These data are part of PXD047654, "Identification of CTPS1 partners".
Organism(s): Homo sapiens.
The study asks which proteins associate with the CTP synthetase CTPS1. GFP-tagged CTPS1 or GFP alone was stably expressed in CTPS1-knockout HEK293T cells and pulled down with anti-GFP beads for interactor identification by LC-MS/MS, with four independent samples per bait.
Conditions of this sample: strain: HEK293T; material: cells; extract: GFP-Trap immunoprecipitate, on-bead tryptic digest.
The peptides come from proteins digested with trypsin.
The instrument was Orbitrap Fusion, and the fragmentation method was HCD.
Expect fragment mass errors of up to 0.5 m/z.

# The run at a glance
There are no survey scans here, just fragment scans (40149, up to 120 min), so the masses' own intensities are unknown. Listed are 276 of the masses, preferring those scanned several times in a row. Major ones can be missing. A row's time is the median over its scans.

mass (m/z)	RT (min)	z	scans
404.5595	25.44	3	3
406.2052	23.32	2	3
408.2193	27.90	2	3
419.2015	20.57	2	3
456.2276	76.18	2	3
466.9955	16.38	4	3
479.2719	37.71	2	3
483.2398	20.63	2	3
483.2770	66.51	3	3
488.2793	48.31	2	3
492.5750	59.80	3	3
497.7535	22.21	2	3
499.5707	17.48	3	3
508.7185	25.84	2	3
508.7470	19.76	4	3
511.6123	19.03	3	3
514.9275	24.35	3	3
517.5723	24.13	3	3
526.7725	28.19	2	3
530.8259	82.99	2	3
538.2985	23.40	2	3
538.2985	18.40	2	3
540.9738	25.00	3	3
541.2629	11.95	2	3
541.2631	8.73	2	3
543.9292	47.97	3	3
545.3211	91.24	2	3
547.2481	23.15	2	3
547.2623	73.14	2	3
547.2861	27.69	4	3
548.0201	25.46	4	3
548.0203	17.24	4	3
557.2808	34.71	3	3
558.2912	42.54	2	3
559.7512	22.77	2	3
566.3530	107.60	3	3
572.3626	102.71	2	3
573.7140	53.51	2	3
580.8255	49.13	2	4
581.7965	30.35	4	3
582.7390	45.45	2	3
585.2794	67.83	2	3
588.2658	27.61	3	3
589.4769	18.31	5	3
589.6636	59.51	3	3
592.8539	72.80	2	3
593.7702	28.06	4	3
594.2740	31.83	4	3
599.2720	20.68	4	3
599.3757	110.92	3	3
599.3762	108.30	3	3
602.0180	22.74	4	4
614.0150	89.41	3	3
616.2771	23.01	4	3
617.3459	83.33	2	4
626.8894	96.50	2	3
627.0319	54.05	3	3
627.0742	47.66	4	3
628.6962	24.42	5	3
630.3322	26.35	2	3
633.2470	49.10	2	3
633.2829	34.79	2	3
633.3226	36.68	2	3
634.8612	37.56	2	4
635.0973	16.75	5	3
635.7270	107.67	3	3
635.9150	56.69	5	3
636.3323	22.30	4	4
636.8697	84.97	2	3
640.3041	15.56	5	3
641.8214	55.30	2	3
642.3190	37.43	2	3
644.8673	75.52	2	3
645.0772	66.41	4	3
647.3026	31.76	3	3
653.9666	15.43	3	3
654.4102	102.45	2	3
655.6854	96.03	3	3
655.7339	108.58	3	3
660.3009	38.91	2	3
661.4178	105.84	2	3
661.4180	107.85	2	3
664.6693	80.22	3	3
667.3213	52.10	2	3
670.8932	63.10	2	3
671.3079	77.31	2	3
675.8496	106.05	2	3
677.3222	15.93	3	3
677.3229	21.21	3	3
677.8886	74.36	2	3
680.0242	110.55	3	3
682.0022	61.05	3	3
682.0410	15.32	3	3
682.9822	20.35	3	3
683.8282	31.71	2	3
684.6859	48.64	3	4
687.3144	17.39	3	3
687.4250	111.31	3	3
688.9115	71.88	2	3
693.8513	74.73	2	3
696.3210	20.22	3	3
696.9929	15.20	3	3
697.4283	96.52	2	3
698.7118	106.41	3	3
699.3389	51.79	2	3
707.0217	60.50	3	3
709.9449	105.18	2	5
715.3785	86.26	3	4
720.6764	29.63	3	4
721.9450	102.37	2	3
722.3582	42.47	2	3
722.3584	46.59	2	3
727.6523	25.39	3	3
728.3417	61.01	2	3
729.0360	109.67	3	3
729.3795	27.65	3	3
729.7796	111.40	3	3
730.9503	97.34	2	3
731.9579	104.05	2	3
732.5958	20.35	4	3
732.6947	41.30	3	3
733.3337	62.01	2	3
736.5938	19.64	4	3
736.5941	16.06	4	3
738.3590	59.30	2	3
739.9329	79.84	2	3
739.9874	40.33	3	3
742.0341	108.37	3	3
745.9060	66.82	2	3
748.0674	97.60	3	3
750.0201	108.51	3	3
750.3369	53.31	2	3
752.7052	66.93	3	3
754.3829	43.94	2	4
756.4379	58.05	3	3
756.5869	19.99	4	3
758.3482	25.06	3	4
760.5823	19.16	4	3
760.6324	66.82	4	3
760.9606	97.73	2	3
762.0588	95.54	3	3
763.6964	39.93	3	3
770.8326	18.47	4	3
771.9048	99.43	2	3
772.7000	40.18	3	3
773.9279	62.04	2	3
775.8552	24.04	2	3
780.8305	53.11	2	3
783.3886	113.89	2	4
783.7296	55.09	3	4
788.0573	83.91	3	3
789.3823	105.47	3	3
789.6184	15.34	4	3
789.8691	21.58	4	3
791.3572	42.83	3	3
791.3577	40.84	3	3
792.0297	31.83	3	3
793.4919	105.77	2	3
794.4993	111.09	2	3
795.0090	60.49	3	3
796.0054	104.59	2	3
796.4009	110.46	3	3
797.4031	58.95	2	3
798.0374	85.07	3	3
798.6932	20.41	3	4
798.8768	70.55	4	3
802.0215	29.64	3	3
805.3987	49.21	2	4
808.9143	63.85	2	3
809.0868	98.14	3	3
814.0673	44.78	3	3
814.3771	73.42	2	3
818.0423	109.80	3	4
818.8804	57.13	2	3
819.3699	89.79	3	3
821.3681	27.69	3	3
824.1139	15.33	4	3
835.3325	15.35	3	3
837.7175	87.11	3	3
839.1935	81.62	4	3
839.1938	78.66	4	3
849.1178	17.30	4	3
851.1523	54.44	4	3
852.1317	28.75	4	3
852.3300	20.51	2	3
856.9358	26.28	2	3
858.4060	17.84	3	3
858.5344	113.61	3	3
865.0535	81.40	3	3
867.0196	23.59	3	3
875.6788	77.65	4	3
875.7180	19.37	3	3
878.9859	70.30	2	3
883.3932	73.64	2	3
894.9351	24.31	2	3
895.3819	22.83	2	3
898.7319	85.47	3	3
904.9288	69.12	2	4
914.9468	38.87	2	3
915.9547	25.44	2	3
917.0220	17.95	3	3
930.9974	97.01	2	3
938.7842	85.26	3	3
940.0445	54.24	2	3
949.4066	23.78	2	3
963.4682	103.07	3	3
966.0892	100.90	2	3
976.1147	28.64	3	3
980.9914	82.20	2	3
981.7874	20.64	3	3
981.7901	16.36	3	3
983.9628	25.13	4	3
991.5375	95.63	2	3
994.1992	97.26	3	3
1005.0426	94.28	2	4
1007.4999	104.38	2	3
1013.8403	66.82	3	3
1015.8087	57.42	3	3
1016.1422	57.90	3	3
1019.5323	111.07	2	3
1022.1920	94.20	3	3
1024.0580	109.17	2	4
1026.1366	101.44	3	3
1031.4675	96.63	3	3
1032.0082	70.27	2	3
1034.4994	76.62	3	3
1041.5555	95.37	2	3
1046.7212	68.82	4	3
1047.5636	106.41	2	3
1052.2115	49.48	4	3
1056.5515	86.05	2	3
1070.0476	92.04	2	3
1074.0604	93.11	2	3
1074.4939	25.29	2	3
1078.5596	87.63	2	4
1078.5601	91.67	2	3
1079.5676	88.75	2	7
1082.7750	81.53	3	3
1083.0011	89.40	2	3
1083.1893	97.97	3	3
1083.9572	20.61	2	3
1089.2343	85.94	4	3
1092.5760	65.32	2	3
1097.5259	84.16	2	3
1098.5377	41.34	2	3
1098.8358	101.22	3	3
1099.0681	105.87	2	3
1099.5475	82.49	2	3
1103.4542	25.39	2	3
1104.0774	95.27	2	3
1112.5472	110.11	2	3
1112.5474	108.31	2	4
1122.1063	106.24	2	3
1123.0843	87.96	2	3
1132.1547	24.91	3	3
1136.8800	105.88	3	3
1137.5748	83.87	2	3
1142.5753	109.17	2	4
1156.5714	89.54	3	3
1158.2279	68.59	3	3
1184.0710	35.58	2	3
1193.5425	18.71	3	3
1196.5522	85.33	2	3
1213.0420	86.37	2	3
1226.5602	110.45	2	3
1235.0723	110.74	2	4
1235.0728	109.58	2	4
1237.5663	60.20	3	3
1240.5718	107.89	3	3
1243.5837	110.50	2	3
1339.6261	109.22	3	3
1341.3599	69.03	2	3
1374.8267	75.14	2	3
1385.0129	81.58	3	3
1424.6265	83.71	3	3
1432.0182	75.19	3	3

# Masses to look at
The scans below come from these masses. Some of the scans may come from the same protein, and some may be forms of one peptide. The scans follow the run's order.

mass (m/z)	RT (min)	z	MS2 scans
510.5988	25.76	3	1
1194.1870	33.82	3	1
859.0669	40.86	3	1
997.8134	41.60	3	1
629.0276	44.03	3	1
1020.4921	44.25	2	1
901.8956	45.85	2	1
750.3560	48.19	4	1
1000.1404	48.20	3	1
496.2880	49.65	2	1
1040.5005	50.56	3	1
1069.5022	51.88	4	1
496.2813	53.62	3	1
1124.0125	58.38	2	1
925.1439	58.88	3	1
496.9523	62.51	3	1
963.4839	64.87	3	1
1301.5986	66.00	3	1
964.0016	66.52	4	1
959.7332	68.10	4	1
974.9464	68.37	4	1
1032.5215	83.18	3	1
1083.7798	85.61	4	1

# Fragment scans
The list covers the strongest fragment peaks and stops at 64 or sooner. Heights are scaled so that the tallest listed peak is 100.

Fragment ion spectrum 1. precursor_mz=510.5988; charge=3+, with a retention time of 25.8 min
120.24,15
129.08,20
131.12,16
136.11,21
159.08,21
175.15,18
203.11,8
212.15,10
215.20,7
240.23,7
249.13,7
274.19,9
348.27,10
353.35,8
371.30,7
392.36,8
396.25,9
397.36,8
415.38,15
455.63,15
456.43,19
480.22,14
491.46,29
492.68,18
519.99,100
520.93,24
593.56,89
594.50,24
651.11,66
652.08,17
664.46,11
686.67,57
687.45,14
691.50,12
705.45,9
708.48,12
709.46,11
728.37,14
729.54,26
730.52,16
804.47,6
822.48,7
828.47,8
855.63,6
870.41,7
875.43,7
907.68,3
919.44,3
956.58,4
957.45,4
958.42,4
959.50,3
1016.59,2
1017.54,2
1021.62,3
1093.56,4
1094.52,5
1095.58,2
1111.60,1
Peptide: ASADFGAAGSPRPLGR
Confidence: confident
From: Suppressor APC domain-containing protein 2 (SAPCD2, Q86UD0)
Assigned peaks:
* 120.24 = imm F
* 131.12 = a2
* 159.08 = b2
* 175.15 = y1
* 212.15 = b3-H2O
* 215.20 = y2-NH3
* 348.27 = y6++
* 396.25 = y12+++
* 491.46 = y10++
* 519.99 = y11++
* 593.56 = y12++ or b13++
* 651.11 = y13++
* 686.67 = y14++
* 691.50 = b8
* 822.48 = y8-NH3
* 1021.62 = y11-NH3

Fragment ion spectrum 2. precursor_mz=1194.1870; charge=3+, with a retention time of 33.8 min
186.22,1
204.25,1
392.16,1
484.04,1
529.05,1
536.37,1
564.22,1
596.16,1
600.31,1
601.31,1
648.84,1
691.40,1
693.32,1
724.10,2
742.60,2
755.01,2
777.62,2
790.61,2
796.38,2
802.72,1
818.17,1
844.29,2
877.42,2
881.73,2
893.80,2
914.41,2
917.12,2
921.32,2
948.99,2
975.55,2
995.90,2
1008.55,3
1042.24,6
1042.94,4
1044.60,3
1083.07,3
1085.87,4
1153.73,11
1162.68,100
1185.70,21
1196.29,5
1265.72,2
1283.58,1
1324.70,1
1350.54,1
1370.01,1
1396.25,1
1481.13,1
Peptide: no reliable match

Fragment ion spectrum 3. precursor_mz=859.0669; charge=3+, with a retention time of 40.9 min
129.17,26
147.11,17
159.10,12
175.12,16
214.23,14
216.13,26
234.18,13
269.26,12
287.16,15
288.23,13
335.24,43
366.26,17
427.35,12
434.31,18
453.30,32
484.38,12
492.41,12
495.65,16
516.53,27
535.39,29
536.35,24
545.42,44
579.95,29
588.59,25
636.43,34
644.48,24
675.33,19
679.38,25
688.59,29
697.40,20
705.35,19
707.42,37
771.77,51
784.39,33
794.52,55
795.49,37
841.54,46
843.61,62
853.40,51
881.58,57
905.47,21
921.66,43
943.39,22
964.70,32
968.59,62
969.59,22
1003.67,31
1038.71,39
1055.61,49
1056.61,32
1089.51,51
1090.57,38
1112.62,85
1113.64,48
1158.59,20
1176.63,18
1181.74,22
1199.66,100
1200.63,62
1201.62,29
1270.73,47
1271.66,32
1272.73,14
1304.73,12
Peptide: VEHSPFSSFASQASGSSSSATTVTSK at M+1
Confidence: leaning
Other candidates: VEHSPFSSFASQ(+0.98)ASGSSSSATTVTSK [doubtful]
Either deamidation, or the instrument picked a heavier isotope.
From: Lysine-specific demethylase 3B (KDM3B, Q7LBC6)
Assigned peaks under the best match:
* 129.17 = y1-H2O
* 147.11 = y1
* 216.13 = y2-H2O
* 234.18 = y2
* 335.24 = y3
* 366.26 = b3
* 434.31 = y4
* 453.30 = b4
* 535.39 = y5
* 545.42 = b10++
* 636.43 = y6
* 679.38 = b6-H2O or b13-H2O++
* 688.59 = b13++
* 697.40 = b6
* 707.42 = y7
* 784.39 = b7
* 794.52 = y8
* 881.58 = y9
* 968.59 = y10
* 969.59 = y10 isotope
* 1055.61 = y11
* 1056.61 = y11 isotope
* 1089.51 = b10
* 1090.57 = b10 isotope
* 1112.62 = y12
* 1113.64 = y12 isotope
* 1158.59 = b11-H2O
* 1176.63 = b11
* 1199.66 = y13
* 1200.63 = y13 isotope
* 1270.73 = y14
* 1271.66 = y14 isotope
* 1304.73 = b12

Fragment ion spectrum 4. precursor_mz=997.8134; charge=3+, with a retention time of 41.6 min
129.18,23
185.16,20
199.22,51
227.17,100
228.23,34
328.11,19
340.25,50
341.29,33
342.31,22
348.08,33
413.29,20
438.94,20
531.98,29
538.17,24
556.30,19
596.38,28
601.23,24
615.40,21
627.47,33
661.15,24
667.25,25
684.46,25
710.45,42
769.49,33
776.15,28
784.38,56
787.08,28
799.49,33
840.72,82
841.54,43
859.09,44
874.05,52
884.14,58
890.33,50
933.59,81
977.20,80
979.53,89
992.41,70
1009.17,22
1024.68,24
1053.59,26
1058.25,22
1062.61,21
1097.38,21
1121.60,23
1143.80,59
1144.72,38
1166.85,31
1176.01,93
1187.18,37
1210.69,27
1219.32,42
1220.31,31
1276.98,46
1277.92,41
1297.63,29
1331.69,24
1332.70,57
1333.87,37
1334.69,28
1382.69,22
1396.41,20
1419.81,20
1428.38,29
Peptide: ILLVDSPGM(+15.99)GNADDEQQEEGTSSKQVVK at M+1
Confidence: leaning
Other candidates: ILLVDSPGM(+15.99)GN(+0.98)ADDEQQEEGTSSKQVVK [doubtful]
Either deamidation, or the instrument picked a heavier isotope.
From: General transcription factor 3C polypeptide 4 (GTF3C4, Q9UKN8)
Assigned peaks under the best match:
* 129.18 = y1-H2O
* 199.22 = a2
* 227.17 = b2
* 340.25 = b3
* 438.94 = y8++
* 531.98 = y10++
* 596.38 = y11++
* 601.23 = y5
* 784.38 = y22+++
* 933.59 = y9
* 1058.25 = b20++
* 1062.61 = y10
* 1176.01 = y22++
* 1219.32 = y23++
* 1276.98 = y24++
* 1382.69 = y26++

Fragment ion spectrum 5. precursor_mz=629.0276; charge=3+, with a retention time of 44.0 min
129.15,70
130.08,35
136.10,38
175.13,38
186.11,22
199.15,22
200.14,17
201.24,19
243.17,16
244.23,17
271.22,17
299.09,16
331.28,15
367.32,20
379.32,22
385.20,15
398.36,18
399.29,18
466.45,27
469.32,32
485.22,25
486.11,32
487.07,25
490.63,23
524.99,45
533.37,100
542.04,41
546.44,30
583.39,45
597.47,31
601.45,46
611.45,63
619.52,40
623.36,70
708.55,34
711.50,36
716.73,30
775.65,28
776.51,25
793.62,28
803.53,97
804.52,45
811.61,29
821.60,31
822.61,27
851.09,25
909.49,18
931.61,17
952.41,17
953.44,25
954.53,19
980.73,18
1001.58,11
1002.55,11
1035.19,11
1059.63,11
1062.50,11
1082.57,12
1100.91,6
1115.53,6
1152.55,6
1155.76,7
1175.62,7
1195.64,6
Peptide: ERALLKDQQPGTFLLR
Confidence: leaning
From: Signal transducer and activator of transcription 1-alpha/beta (STAT1, P42224), if the peptide is right
Assigned peaks:
* 175.13 = y1
* 201.24 = y3++
* 271.22 = y2-NH3
* 466.45 = y8++
* 542.04 = b9++
* 583.39 = b5
* 623.36 = precursor-H2O+++
* 708.55 = y12++
* 711.50 = b6
* 803.53 = y7
* 804.52 = y7 isotope
* 931.61 = y8
* 1059.63 = y9
* 1082.57 = b9

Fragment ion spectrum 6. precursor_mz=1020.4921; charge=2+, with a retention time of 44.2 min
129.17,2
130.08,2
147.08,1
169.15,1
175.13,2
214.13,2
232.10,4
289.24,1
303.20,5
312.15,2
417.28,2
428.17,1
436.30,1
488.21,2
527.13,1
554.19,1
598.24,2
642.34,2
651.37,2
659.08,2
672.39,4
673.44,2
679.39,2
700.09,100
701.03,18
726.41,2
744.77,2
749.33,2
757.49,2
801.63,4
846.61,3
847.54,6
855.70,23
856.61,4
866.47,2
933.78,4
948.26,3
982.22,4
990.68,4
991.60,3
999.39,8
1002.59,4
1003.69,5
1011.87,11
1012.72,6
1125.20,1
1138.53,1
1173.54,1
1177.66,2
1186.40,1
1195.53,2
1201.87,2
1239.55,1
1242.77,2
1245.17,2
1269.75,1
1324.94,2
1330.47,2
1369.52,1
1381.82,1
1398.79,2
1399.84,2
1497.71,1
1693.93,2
Peptide: SSGVPVDGFYTEEVRQGGR
Confidence: confident
From: Cancer-related nucleoside-triphosphatase (NTPCR, Q9BSD7)
Assigned peaks:
* 147.08 = a2
* 289.24 = y3
* 303.20 = a4
* 417.28 = y4
* 642.34 = b7
* 672.39 = y6
* 673.44 = y6 isotope
* 700.09 = y12++
* 757.49 = y13++
* 801.63 = y7
* 855.70 = y15++
* 1011.87 = precursor-H2O++
* 1239.55 = b12
* 1398.79 = y12
* 1399.84 = y12 isotope

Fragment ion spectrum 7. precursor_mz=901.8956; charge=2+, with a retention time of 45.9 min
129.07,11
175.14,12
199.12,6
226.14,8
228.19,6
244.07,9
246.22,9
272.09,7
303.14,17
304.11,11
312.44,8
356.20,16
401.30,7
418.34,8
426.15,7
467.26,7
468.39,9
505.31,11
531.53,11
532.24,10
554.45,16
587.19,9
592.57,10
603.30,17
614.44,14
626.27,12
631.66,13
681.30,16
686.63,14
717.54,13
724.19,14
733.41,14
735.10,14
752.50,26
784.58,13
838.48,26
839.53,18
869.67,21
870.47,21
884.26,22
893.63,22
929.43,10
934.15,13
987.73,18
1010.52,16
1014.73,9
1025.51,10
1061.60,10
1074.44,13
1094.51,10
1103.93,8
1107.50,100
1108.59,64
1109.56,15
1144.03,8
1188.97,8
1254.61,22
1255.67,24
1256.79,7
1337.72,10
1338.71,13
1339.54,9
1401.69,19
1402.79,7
Peptide: MNGVM(+15.99)FPGNSPSYTER
Confidence: confident
From: Serine/threonine-protein phosphatase 4 regulatory subunit 2 (PPP4R2, Q9NY27)
Assigned peaks:
* 175.14 = y1
* 228.19 = b2-H2O
* 246.22 = b2
* 303.14 = b3
* 532.24 = b5-NH3
* 554.45 = y10++
* 752.50 = y6
* 1010.52 = y9
* 1107.50 = y10
* 1108.59 = y10 isotope
* 1254.61 = y11
* 1401.69 = y12
* 1402.79 = y12 isotope

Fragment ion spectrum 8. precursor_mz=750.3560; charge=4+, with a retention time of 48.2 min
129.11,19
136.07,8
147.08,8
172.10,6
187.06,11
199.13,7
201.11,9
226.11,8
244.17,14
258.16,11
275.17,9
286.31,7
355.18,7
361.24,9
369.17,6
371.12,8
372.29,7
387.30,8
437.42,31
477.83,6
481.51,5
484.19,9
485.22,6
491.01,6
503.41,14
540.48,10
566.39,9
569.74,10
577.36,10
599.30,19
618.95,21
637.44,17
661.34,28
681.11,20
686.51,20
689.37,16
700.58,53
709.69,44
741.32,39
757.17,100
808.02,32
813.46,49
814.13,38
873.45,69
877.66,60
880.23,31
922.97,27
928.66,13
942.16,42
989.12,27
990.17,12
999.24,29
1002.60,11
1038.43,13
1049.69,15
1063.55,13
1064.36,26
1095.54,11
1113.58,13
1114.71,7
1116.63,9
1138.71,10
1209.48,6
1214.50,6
Peptide: NRSYIDRDSEYLLQENEPDGTLDQK
Confidence: confident
From: ATP-dependent DNA/RNA helicase DHX36 (DHX36, Q9H2U1)
Assigned peaks:
* 129.11 = y1-H2O
* 136.07 = imm Y
* 147.08 = y1
* 258.16 = y2-NH3
* 275.17 = y2
* 437.42 = y8++
* 503.41 = y4
* 618.95 = b10++
* 661.34 = y6
* 700.58 = b11++
* 709.69 = b17+++
* 757.17 = b12++
* 813.46 = b13++
* 873.45 = y8
* 877.66 = b14++
* 942.16 = b15++
* 999.24 = b16++
* 1002.60 = y9
* 1038.43 = y18-H2O++
* 1063.55 = b17++
* 1116.63 = y10

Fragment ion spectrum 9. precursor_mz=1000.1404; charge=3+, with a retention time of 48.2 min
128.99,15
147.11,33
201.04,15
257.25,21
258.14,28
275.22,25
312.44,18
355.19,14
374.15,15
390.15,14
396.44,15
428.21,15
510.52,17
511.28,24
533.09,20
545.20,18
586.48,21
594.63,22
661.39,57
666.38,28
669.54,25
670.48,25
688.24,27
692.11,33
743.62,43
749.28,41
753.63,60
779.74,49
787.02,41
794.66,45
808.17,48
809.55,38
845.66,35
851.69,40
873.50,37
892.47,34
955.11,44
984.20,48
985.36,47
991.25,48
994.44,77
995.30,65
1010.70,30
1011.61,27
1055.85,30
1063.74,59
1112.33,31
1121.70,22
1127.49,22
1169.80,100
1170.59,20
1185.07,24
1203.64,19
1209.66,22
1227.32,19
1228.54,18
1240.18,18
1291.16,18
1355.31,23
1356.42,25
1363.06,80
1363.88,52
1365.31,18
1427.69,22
The same neutral mass as scan 8, at another charge and at about the same time. The peaks in common include that scan's b17++, y1, y2, y6 and y8.
Peptide: NRSYIDRDSEYLLQENEPDGTLDQK
Confidence: fairly confident
From: ATP-dependent DNA/RNA helicase DHX36 (DHX36, Q9H2U1)
Assigned peaks:
* 147.11 = y1
* 257.25 = y2-H2O
* 258.14 = y2-NH3
* 275.22 = y2
* 390.15 = y3
* 586.48 = y5-H2O
* 661.39 = y6
* 666.38 = b16+++
* 749.28 = b6
* 873.50 = y8
* 994.44 = precursor-H2O+++
* 1063.74 = b17++
* 1112.33 = b18++
* 1169.80 = b19++
* 1363.06 = b23++

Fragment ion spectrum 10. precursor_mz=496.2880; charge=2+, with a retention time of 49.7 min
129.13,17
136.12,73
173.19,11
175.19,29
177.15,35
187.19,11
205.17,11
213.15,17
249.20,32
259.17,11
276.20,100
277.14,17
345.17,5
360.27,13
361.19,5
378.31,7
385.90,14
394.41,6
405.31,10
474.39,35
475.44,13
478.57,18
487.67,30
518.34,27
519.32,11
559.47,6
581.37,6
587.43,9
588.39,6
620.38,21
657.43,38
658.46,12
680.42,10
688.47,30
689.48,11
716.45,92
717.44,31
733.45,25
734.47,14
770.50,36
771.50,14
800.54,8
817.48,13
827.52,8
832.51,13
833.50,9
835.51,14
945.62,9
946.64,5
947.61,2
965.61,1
Peptide: GFAGGKVSLR
Confidence: doubtful
From: Ubiquitin carboxyl-terminal hydrolase 21 (USP21, Q9UK80), if the peptide is right
Assigned peaks:
* 175.19 = y1
* 177.15 = a2
* 187.19 = b2-H2O
* 205.17 = b2
* 276.20 = b3
* 394.41 = y8++
* 474.39 = y4
* 475.44 = y4 isotope
* 487.67 = precursor-H2O++
* 518.34 = b6
* 519.32 = b6 isotope
* 716.45 = y7
* 717.44 = y7 isotope
* 770.50 = y8-NH3
* 771.50 = y8-NH3 isotope
* 800.54 = b9-NH3
* 817.48 = b9

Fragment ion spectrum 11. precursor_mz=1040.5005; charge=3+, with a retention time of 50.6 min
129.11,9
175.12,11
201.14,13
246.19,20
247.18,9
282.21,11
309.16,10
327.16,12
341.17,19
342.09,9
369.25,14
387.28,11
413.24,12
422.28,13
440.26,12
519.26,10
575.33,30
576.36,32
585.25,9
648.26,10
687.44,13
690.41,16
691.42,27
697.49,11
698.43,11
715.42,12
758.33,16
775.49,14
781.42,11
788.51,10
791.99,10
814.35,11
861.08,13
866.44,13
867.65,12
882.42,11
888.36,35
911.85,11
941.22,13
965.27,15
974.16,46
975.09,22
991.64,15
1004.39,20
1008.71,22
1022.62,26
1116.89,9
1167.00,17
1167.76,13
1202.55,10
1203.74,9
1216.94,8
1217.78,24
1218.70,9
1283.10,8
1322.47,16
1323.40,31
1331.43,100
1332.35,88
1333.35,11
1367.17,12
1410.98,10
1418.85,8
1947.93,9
Peptide: VSLSAPMTTN(+0.98)GLPESTDSKEANLQQNEEK
Confidence: leaning
Other candidates: VSLSAPMTTNGLPESTDSKEAN(+0.98)LQQNEEK [doubtful]; VSLSAPMTTNGLPESTDSKEANLQQNEEK at M+1 [doubtful]
Either deamidation, or the instrument picked a heavier isotope.
From: Serine/threonine-protein phosphatase 4 regulatory subunit 2 (PPP4R2, Q9NY27)
Assigned peaks under the best match:
* 129.11 = y1-H2O
* 282.21 = b3-H2O
* 369.25 = b4-H2O
* 387.28 = b4
* 440.26 = b5-H2O
* 519.26 = y4
* 687.44 = y18+++
* 691.42 = b14-H2O++
* 758.33 = y6-NH3
* 775.49 = y6
* 861.08 = y15++
* 888.36 = y7 or b9
* 911.85 = y25+++
* 974.16 = y17++
* 1116.89 = y20++ or b22++
* 1167.00 = y21++
* 1202.55 = y10
* 1203.74 = y10 isotope
* 1217.78 = y22++
* 1283.10 = y23++
* 1331.43 = y24++
* 1367.17 = y25++
* 1410.98 = y26++

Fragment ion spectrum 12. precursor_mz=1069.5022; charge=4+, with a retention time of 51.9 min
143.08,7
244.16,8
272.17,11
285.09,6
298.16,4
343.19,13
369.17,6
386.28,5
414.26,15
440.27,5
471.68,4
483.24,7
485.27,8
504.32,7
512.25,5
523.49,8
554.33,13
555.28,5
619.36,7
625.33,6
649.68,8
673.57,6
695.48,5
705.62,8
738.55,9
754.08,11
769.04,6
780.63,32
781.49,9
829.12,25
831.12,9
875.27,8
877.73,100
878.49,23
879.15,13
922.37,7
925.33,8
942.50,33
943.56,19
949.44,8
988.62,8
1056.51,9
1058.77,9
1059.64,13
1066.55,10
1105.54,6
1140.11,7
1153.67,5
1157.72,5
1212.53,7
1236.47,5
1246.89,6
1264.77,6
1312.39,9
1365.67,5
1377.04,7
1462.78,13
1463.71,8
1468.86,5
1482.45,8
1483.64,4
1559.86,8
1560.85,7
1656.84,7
Peptide: AAEAAASAYYNPGNPHNVYM(+15.99)PTSQPPPPPYYPPEDKKTQ
Confidence: fairly confident
From: WW domain-binding protein 2 (WBP2, Q969T9)
Assigned peaks:
* 143.08 = b2
* 244.16 = a3
* 272.17 = b3
* 343.19 = b4
* 386.28 = a5
* 414.26 = b5
* 485.27 = b6
* 504.32 = y4
* 554.33 = b7-H2O
* 555.28 = b7-H2O isotope
* 619.36 = y5
* 625.33 = b8-H2O
* 780.63 = y13++
* 829.12 = y14++
* 877.73 = y15++
* 942.50 = y8
* 943.56 = y8 isotope
* 1066.55 = b11-NH3
* 1105.54 = y9
* 1157.72 = y20++
* 1365.67 = y11
* 1462.78 = y12
* 1463.71 = y12 isotope
* 1559.86 = y13
* 1560.85 = y13 isotope
* 1656.84 = y14

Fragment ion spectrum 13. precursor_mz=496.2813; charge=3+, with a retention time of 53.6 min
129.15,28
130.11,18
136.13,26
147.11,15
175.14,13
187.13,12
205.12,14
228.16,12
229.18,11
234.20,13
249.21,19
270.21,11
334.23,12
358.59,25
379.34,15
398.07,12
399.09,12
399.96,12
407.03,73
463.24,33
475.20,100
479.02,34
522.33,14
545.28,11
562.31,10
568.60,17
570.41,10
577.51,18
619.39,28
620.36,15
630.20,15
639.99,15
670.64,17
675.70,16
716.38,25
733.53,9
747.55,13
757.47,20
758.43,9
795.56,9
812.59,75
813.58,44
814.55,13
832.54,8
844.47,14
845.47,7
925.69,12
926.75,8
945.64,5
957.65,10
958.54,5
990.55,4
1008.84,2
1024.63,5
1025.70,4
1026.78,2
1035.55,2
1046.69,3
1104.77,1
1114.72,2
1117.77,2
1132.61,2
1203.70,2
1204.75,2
Peptide: M(+15.99)GEEVIPLRVLSK
Confidence: confident
From: La-related protein 7 (LARP7, Q4G0J3)
Assigned peaks:
* 129.15 = y1-H2O
* 147.11 = y1
* 187.13 = b2-H2O
* 205.12 = b2
* 234.20 = y2
* 334.23 = b3
* 358.59 = y6++
* 407.03 = y7++
* 463.24 = b4
* 562.31 = b5
* 568.60 = y10-H2O++
* 577.51 = y10++
* 670.64 = y12++
* 795.56 = y7-NH3
* 812.59 = y7
* 813.58 = y7 isotope
* 925.69 = y8
* 926.75 = y8 isotope

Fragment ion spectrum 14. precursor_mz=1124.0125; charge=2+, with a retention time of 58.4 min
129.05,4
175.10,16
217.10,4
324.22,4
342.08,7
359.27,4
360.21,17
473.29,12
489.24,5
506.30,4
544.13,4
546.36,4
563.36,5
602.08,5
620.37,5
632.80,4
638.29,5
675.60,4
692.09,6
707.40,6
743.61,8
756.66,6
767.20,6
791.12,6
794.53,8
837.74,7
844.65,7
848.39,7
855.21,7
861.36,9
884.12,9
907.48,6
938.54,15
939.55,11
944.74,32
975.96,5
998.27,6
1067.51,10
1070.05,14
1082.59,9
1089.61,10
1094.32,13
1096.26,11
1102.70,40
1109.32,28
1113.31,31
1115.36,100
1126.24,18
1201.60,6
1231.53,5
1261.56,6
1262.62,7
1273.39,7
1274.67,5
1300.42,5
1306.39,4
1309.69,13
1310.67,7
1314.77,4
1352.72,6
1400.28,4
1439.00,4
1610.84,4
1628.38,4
Peptide: (+42.01)-STELFSSTREEGSSGSGPSFR
Confidence: confident
From: M-phase inducer phosphatase 3 (CDC25C, P30307)
Assigned peaks:
* 175.10 = y1
* 342.08 = b3-H2O
* 360.21 = b3
* 473.29 = b4
* 489.24 = y4-NH3
* 506.30 = y4
* 546.36 = y5-NH3
* 563.36 = y5
* 620.37 = b5
* 938.54 = y10
* 939.55 = y10 isotope
* 944.74 = y18++
* 1067.51 = y11
* 1115.36 = precursor-H2O++
* 1309.69 = b11
* 1310.67 = b11 isotope
* 1352.72 = y13
* 1610.84 = y16-NH3

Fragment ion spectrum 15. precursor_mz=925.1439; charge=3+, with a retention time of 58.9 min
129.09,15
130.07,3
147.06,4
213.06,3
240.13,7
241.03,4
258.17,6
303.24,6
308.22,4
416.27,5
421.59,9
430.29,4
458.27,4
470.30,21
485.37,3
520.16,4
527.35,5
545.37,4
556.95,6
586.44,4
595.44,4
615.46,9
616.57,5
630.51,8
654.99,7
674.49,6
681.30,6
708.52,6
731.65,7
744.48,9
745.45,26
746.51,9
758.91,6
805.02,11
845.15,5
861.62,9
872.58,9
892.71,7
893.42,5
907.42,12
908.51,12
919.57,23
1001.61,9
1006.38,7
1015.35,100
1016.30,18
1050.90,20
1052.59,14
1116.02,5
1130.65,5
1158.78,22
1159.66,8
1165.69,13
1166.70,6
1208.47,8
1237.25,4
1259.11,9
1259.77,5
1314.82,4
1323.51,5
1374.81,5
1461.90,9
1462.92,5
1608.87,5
Peptide: KETVSEAPPLLFSDEEEKEAQLGVK
Confidence: confident
From: WASH complex subunit 2A (WASHC2A, Q641Q2) (or a close relative)
Assigned peaks:
* 129.09 = y1-H2O
* 147.06 = y1
* 240.13 = b2-H2O
* 258.17 = b2
* 303.24 = y3
* 308.22 = y6++
* 416.27 = y4
* 421.59 = b8++
* 430.29 = a4
* 458.27 = b4
* 470.30 = b9++
* 545.37 = b5
* 615.46 = y6
* 630.51 = y11++
* 674.49 = b6
* 731.65 = y13++
* 744.48 = y7
* 745.45 = b7
* 746.51 = b7 isotope
* 805.02 = y14++
* 861.62 = y15++
* 872.58 = y8
* 919.57 = precursor-H2O+++
* 1001.61 = y9
* 1015.35 = y18++
* 1050.90 = y19++
* 1052.59 = b10
* 1130.65 = y10
* 1158.78 = y21++
* 1165.69 = b11
* 1166.70 = b11 isotope
* 1259.11 = y23++
* 1259.77 = y11
* 1323.51 = y24++
* 1374.81 = y12
* 1461.90 = y13
* 1462.92 = y13 isotope
* 1608.87 = y14

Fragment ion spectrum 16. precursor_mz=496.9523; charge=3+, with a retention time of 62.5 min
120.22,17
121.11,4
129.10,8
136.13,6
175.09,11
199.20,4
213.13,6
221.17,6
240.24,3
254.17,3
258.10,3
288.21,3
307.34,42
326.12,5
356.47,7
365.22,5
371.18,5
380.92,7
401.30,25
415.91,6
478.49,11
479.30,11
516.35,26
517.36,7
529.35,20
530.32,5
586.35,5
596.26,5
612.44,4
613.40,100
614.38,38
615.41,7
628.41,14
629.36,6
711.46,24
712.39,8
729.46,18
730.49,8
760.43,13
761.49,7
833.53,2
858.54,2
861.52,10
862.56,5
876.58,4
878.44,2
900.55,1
Peptide: KELSAVTFPDIIR
Confidence: confident
From: Signal transducer and activator of transcription 1-alpha/beta (STAT1, P42224)
Assigned peaks:
* 120.22 = imm F
* 175.09 = y1
* 240.24 = b2-H2O
* 258.10 = b2
* 288.21 = y2
* 307.34 = y5++
* 365.22 = b7++
* 371.18 = b3
* 380.92 = y6++
* 401.30 = y3
* 478.49 = b9-H2O++
* 516.35 = y4
* 517.36 = y4 isotope
* 529.35 = b5
* 530.32 = b5 isotope
* 613.40 = y5
* 614.38 = y5 isotope
* 628.41 = b6
* 629.36 = b6 isotope
* 711.46 = b7-H2O
* 729.46 = b7
* 730.49 = b7 isotope
* 760.43 = y6
* 761.49 = y6 isotope
* 858.54 = b8-H2O
* 861.52 = y7
* 862.56 = y7 isotope
* 876.58 = b8

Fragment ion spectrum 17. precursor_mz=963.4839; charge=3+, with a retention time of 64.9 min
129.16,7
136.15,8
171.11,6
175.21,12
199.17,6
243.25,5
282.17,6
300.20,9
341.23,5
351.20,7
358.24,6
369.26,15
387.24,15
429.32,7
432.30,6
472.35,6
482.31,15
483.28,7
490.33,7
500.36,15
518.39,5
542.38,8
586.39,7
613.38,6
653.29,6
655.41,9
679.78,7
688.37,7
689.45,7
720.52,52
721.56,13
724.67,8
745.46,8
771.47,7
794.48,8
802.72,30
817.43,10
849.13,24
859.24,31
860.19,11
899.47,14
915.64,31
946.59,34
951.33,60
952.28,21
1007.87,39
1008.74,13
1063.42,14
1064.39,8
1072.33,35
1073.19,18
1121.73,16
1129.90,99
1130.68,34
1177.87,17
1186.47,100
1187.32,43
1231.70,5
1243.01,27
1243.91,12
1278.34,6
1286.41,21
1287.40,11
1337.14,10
Peptide: ESTSLLDELALINNGSDKGNQQEKER
Confidence: confident
From: SEC14 domain and spectrin repeat-containing protein 1 (SESTD1, Q86VW0)
Assigned peaks:
* 175.21 = y1
* 199.17 = b2-H2O
* 300.20 = b3-H2O
* 387.24 = b4-H2O
* 432.30 = y3
* 490.33 = a5
* 500.36 = b5-H2O
* 518.39 = b5
* 613.38 = b6-H2O
* 688.37 = y12++
* 689.45 = y5
* 745.46 = y13++
* 802.72 = y14++
* 817.43 = y6
* 859.24 = y15++
* 915.64 = y16++
* 951.33 = b18++ or y17++
* 1007.87 = y18++
* 1072.33 = y19++
* 1129.90 = y20++
* 1186.47 = y21++
* 1231.70 = y10
* 1243.01 = y22++
* 1286.41 = y23++
* 1337.14 = y24++

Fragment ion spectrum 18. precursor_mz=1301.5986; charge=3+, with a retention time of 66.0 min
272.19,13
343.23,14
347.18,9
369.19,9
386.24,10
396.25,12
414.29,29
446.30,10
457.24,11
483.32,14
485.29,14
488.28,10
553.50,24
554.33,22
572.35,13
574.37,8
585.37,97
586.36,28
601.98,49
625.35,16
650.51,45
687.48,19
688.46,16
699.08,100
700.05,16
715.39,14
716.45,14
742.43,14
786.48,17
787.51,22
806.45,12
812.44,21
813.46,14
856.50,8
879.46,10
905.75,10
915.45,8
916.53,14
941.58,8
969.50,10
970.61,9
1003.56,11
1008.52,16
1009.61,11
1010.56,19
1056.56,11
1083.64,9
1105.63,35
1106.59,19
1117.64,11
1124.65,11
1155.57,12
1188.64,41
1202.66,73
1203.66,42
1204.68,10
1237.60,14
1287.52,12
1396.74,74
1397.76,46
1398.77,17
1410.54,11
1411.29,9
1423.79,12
Peptide: AAEAAASAYYNPGNPHNVYMPTSQPPPPPYYPPEDK at M+1
Confidence: leaning
From: WW domain-binding protein 2 (WBP2, Q969T9), if the peptide is right
Assigned peaks:
* 272.19 = b3
* 343.23 = b4
* 386.24 = a5
* 396.25 = b5-H2O
* 414.29 = b5
* 485.29 = b6
* 488.28 = y4
* 553.50 = y9++
* 572.35 = b7
* 585.37 = y5
* 586.36 = y5 isotope
* 601.98 = y10++
* 625.35 = b8-H2O
* 650.51 = y11++
* 699.08 = y12++
* 806.45 = b9
* 905.75 = y16++
* 969.50 = b10
* 1008.52 = y8
* 1009.61 = y8 isotope
* 1083.64 = b11
* 1105.63 = y9
* 1106.59 = y9 isotope
* 1202.66 = y10
* 1203.66 = y10 isotope
* 1237.60 = b13
* 1396.74 = y12
* 1397.76 = y12 isotope
* 1410.54 = y25++

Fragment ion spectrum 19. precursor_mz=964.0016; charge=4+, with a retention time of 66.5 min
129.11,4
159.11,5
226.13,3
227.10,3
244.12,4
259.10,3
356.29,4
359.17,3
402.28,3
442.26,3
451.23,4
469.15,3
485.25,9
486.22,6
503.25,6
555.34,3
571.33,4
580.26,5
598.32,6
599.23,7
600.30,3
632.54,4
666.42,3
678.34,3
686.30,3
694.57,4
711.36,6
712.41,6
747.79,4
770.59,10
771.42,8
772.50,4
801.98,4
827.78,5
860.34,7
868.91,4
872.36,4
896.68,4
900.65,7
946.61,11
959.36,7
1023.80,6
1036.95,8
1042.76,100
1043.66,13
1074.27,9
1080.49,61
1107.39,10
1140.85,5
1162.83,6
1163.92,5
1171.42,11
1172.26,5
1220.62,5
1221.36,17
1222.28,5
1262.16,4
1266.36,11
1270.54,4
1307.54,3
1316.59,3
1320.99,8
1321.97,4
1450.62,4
Peptide: SAENTILPEEETVVQNTSAGKDPLKVENSQVTVAVR
Confidence: fairly confident
From: Kinesin-like protein KIF14 (KIF14, Q15058)
Assigned peaks:
* 159.11 = b2
* 402.28 = b4
* 485.25 = b5-H2O
* 503.25 = b5
* 598.32 = b6-H2O
* 599.23 = b6-NH3
* 600.30 = b6-NH3 isotope
* 711.36 = b7-H2O
* 770.59 = y14++
* 1074.27 = y30-H2O+++ or y30-NH3+++
* 1107.39 = y21++
* 1171.42 = y22++
* 1220.62 = y23++
* 1320.99 = y25++

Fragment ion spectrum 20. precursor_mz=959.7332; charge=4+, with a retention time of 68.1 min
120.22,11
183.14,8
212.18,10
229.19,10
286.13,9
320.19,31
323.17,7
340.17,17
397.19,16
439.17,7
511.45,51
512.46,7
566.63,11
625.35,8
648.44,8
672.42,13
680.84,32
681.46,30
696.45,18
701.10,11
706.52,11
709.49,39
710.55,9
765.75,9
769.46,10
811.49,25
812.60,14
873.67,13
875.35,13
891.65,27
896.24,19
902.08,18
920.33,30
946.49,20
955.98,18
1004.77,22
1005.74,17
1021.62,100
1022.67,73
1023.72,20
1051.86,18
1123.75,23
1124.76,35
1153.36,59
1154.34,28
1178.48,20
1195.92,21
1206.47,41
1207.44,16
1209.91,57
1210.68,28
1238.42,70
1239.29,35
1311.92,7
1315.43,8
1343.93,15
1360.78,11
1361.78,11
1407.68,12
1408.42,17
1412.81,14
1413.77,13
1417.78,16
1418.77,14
Peptide: GDFFPPERPQQLPHGLGGIGM(+15.99)GLGPGGQPIDANHLNK at M+1
Confidence: fairly confident
From: Heterogeneous nuclear ribonucleoprotein M (HNRNPM, P52272)
Assigned peaks:
* 120.22 = imm F
* 320.19 = b3
* 439.17 = a4
* 511.45 = y4
* 512.46 = y4 isotope
* 625.35 = y5
* 680.84 = y13++
* 696.45 = y6
* 709.49 = y14++
* 811.49 = y7
* 812.60 = y7 isotope
* 896.24 = b27+++ or y18++
* 946.49 = b8
* 1021.62 = y9
* 1123.75 = y33+++
* 1124.76 = b21++
* 1153.36 = b22++
* 1209.91 = b23++
* 1238.42 = b24++
* 1315.43 = b26++
* 1343.93 = b27++
* 1360.78 = y13
* 1361.78 = y13 isotope
* 1407.68 = b28++
* 1412.81 = b12
* 1413.77 = b12 isotope
* 1417.78 = y14
* 1418.77 = y14 isotope

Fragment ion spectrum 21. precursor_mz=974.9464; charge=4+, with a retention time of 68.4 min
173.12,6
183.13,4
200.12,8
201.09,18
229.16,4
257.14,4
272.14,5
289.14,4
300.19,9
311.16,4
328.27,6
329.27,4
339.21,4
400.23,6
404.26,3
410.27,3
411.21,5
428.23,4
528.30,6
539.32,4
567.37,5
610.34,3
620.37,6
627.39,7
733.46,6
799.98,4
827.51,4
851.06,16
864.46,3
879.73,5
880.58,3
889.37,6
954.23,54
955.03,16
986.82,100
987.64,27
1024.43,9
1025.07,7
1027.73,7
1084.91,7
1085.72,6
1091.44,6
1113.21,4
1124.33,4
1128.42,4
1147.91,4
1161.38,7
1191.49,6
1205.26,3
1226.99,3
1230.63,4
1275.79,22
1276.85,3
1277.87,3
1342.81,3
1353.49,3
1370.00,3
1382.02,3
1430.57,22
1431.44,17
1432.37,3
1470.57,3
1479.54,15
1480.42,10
Peptide: AEAQQVEALPGPSLDQWHRS(+79.97)AGEEEDGPVLTDEQK
Confidence: tentative
Other candidates: AEAQQVEALPGPS(+79.97)LDQWHRSAGEEEDGPVLTDEQK [doubtful]
Too few site-determining ions to place the modification firmly.
From: ADP-ribosylation factor-like protein 6-interacting protein 4 (ARL6IP4, Q66PJ3), if the peptide is right
Assigned peaks under the best match:
* 173.12 = a2
* 183.13 = b2-H2O
* 201.09 = b2
* 272.14 = b3
* 400.23 = b4
* 404.26 = y3
* 528.30 = b5
* 610.34 = b6-NH3
* 620.37 = y5
* 627.39 = b6
* 733.46 = y6
* 827.51 = b8
* 954.23 = y25+++
* 986.82 = y26+++
* 1024.43 = y27+++
* 1230.63 = y11
* 1430.57 = y25++ or y26-H3PO4++
* 1479.54 = y26++

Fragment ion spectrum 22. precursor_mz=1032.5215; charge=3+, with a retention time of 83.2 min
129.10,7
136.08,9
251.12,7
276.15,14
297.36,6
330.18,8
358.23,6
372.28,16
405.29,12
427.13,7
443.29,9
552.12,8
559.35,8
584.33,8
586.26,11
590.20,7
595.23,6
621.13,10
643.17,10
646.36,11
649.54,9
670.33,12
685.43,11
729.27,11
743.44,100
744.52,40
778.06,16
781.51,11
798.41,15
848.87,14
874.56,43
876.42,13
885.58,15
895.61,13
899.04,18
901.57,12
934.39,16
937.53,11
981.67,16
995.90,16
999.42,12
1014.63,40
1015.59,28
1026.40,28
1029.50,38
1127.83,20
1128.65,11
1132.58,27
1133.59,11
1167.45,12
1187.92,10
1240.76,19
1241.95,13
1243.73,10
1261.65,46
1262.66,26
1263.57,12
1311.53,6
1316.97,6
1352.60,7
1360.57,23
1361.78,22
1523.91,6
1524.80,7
Peptide: VTEISKENLLIGSTSYVEEEMPQIETR
Confidence: confident
From: Protein ECT2 (ECT2, Q9H8V3)
Assigned peaks:
* 136.08 = imm Y
* 276.15 = y2
* 330.18 = b3
* 372.28 = y6++
* 405.29 = y3
* 443.29 = b4
* 621.13 = b11++
* 646.36 = y5
* 649.54 = b12++
* 743.44 = y6
* 744.52 = y6 isotope
* 778.06 = b15-H2O++
* 874.56 = y7
* 901.57 = b8
* 1014.63 = b9
* 1015.59 = b9 isotope
* 1132.58 = y9
* 1133.59 = y9 isotope
* 1240.76 = b11
* 1241.95 = b11 isotope
* 1261.65 = y10
* 1262.66 = y10 isotope
* 1360.57 = y11
* 1523.91 = y12
* 1524.80 = y12 isotope

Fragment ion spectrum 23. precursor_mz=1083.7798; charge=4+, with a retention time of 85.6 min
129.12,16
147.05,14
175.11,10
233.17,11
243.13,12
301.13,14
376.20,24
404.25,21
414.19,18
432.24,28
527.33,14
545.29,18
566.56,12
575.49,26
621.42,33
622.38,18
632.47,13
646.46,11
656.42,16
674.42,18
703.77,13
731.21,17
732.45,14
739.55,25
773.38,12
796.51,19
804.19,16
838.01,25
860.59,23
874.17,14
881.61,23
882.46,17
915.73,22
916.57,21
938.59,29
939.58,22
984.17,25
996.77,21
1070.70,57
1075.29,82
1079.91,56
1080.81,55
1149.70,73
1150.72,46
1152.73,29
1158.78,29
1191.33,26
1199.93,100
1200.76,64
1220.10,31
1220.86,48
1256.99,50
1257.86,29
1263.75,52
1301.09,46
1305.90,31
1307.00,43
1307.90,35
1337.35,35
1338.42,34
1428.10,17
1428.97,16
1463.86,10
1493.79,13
Peptide: SSSGLLEWESKSDALETLGFLNHYQM(+15.99)KNPNGPYPYTLK at M+1
Confidence: tentative
Other candidates: SSSGLLEWESKSDALETLGFLN(+0.98)HYQM(+15.99)KNPNGPYPYTLK [doubtful]; SSSGLLEWESKSDALETLGFLNHYQ(+0.98)M(+15.99)KNPNGPYPYTLK [doubtful]
From: Heterogeneous nuclear ribonucleoprotein L (HNRNPL, P14866), if the peptide is right
Assigned peaks under the best match:
* 129.12 = y1-H2O
* 147.05 = y1 or a2
* 175.11 = b2
* 301.13 = b4-H2O
* 404.25 = a5
* 414.19 = b5-H2O
* 432.24 = b5
* 527.33 = b6-H2O
* 545.29 = b6
* 575.49 = y10++
* 621.42 = y5
* 632.47 = y11++
* 646.46 = b12++ or a7
* 656.42 = b7-H2O
* 674.42 = b7
* 739.55 = b14++
* 838.01 = y21+++
* 860.59 = b16++ or b8
* 881.61 = y7
* 915.73 = y15++
* 938.59 = y8
* 939.58 = y8 isotope
* 984.17 = y16++
* 1149.70 = y10
* 1150.72 = y10 isotope
* 1199.93 = y20++
* 1220.10 = y31+++
* 1263.75 = y11
* 1301.09 = y33+++
* 1307.00 = y22++
* 1428.10 = y24++

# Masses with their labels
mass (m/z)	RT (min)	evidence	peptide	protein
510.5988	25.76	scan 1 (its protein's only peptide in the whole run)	ASADFGAAGSPRPLGR	SAPCD2 (rests on one peptide)
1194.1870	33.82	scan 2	unknown	-
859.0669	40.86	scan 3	VEHSPFSSFASQASGSSSSATTVTSK at M+1 (uncertain)	KDM3B
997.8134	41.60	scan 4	ILLVDSPGM(+15.99)GNADDEQQEEGTSSKQVVK at M+1 (uncertain)	GTF3C4
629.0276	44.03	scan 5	ERALLKDQQPGTFLLR (uncertain)	STAT1, if the peptide is right
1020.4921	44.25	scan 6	SSGVPVDGFYTEEVRQGGR	NTPCR
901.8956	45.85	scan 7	MNGVM(+15.99)FPGNSPSYTER	PPP4R2
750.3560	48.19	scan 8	NRSYIDRDSEYLLQENEPDGTLDQK	DHX36
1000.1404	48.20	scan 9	NRSYIDRDSEYLLQENEPDGTLDQK	DHX36
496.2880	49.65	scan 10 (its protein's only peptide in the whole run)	GFAGGKVSLR (only a guess)	USP21, if the peptide is right (rests on one peptide)
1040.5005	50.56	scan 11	VSLSAPMTTN(+0.98)GLPESTDSKEANLQQNEEK (uncertain)	PPP4R2
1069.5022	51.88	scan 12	AAEAAASAYYNPGNPHNVYM(+15.99)PTSQPPPPPYYPPEDKKTQ	WBP2
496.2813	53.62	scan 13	M(+15.99)GEEVIPLRVLSK	LARP7
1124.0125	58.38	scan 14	(+42.01)-STELFSSTREEGSSGSGPSFR	CDC25C
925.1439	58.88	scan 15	KETVSEAPPLLFSDEEEKEAQLGVK	WASHC2A (or a close relative)
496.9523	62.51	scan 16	KELSAVTFPDIIR	STAT1
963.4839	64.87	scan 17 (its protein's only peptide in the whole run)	ESTSLLDELALINNGSDKGNQQEKER	SESTD1 (rests on one peptide)
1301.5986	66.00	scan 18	AAEAAASAYYNPGNPHNVYMPTSQPPPPPYYPPEDK at M+1 (uncertain)	WBP2, if the peptide is right
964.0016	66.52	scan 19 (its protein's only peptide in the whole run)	SAENTILPEEETVVQNTSAGKDPLKVENSQVTVAVR	KIF14 (rests on one peptide)
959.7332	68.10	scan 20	GDFFPPERPQQLPHGLGGIGM(+15.99)GLGPGGQPIDANHLNK at M+1	HNRNPM
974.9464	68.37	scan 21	AEAQQVEALPGPSLDQWHRS(+79.97)AGEEEDGPVLTDEQK (only a guess)	ARL6IP4, if the peptide is right
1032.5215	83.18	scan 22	VTEISKENLLIGSTSYVEEEMPQIETR	ECT2
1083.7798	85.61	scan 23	SSSGLLEWESKSDALETLGFLNHYQM(+15.99)KNPNGPYPYTLK at M+1 (uncertain)	HNRNPL, if the peptide is right

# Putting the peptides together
- Scans 7 and 11: 2 peptides of Serine/threonine-protein phosphatase 4 regulatory subunit 2 (PPP4R2, Q9NY27). These scans cover residues 150-165 and 182-210 of its 417 residues.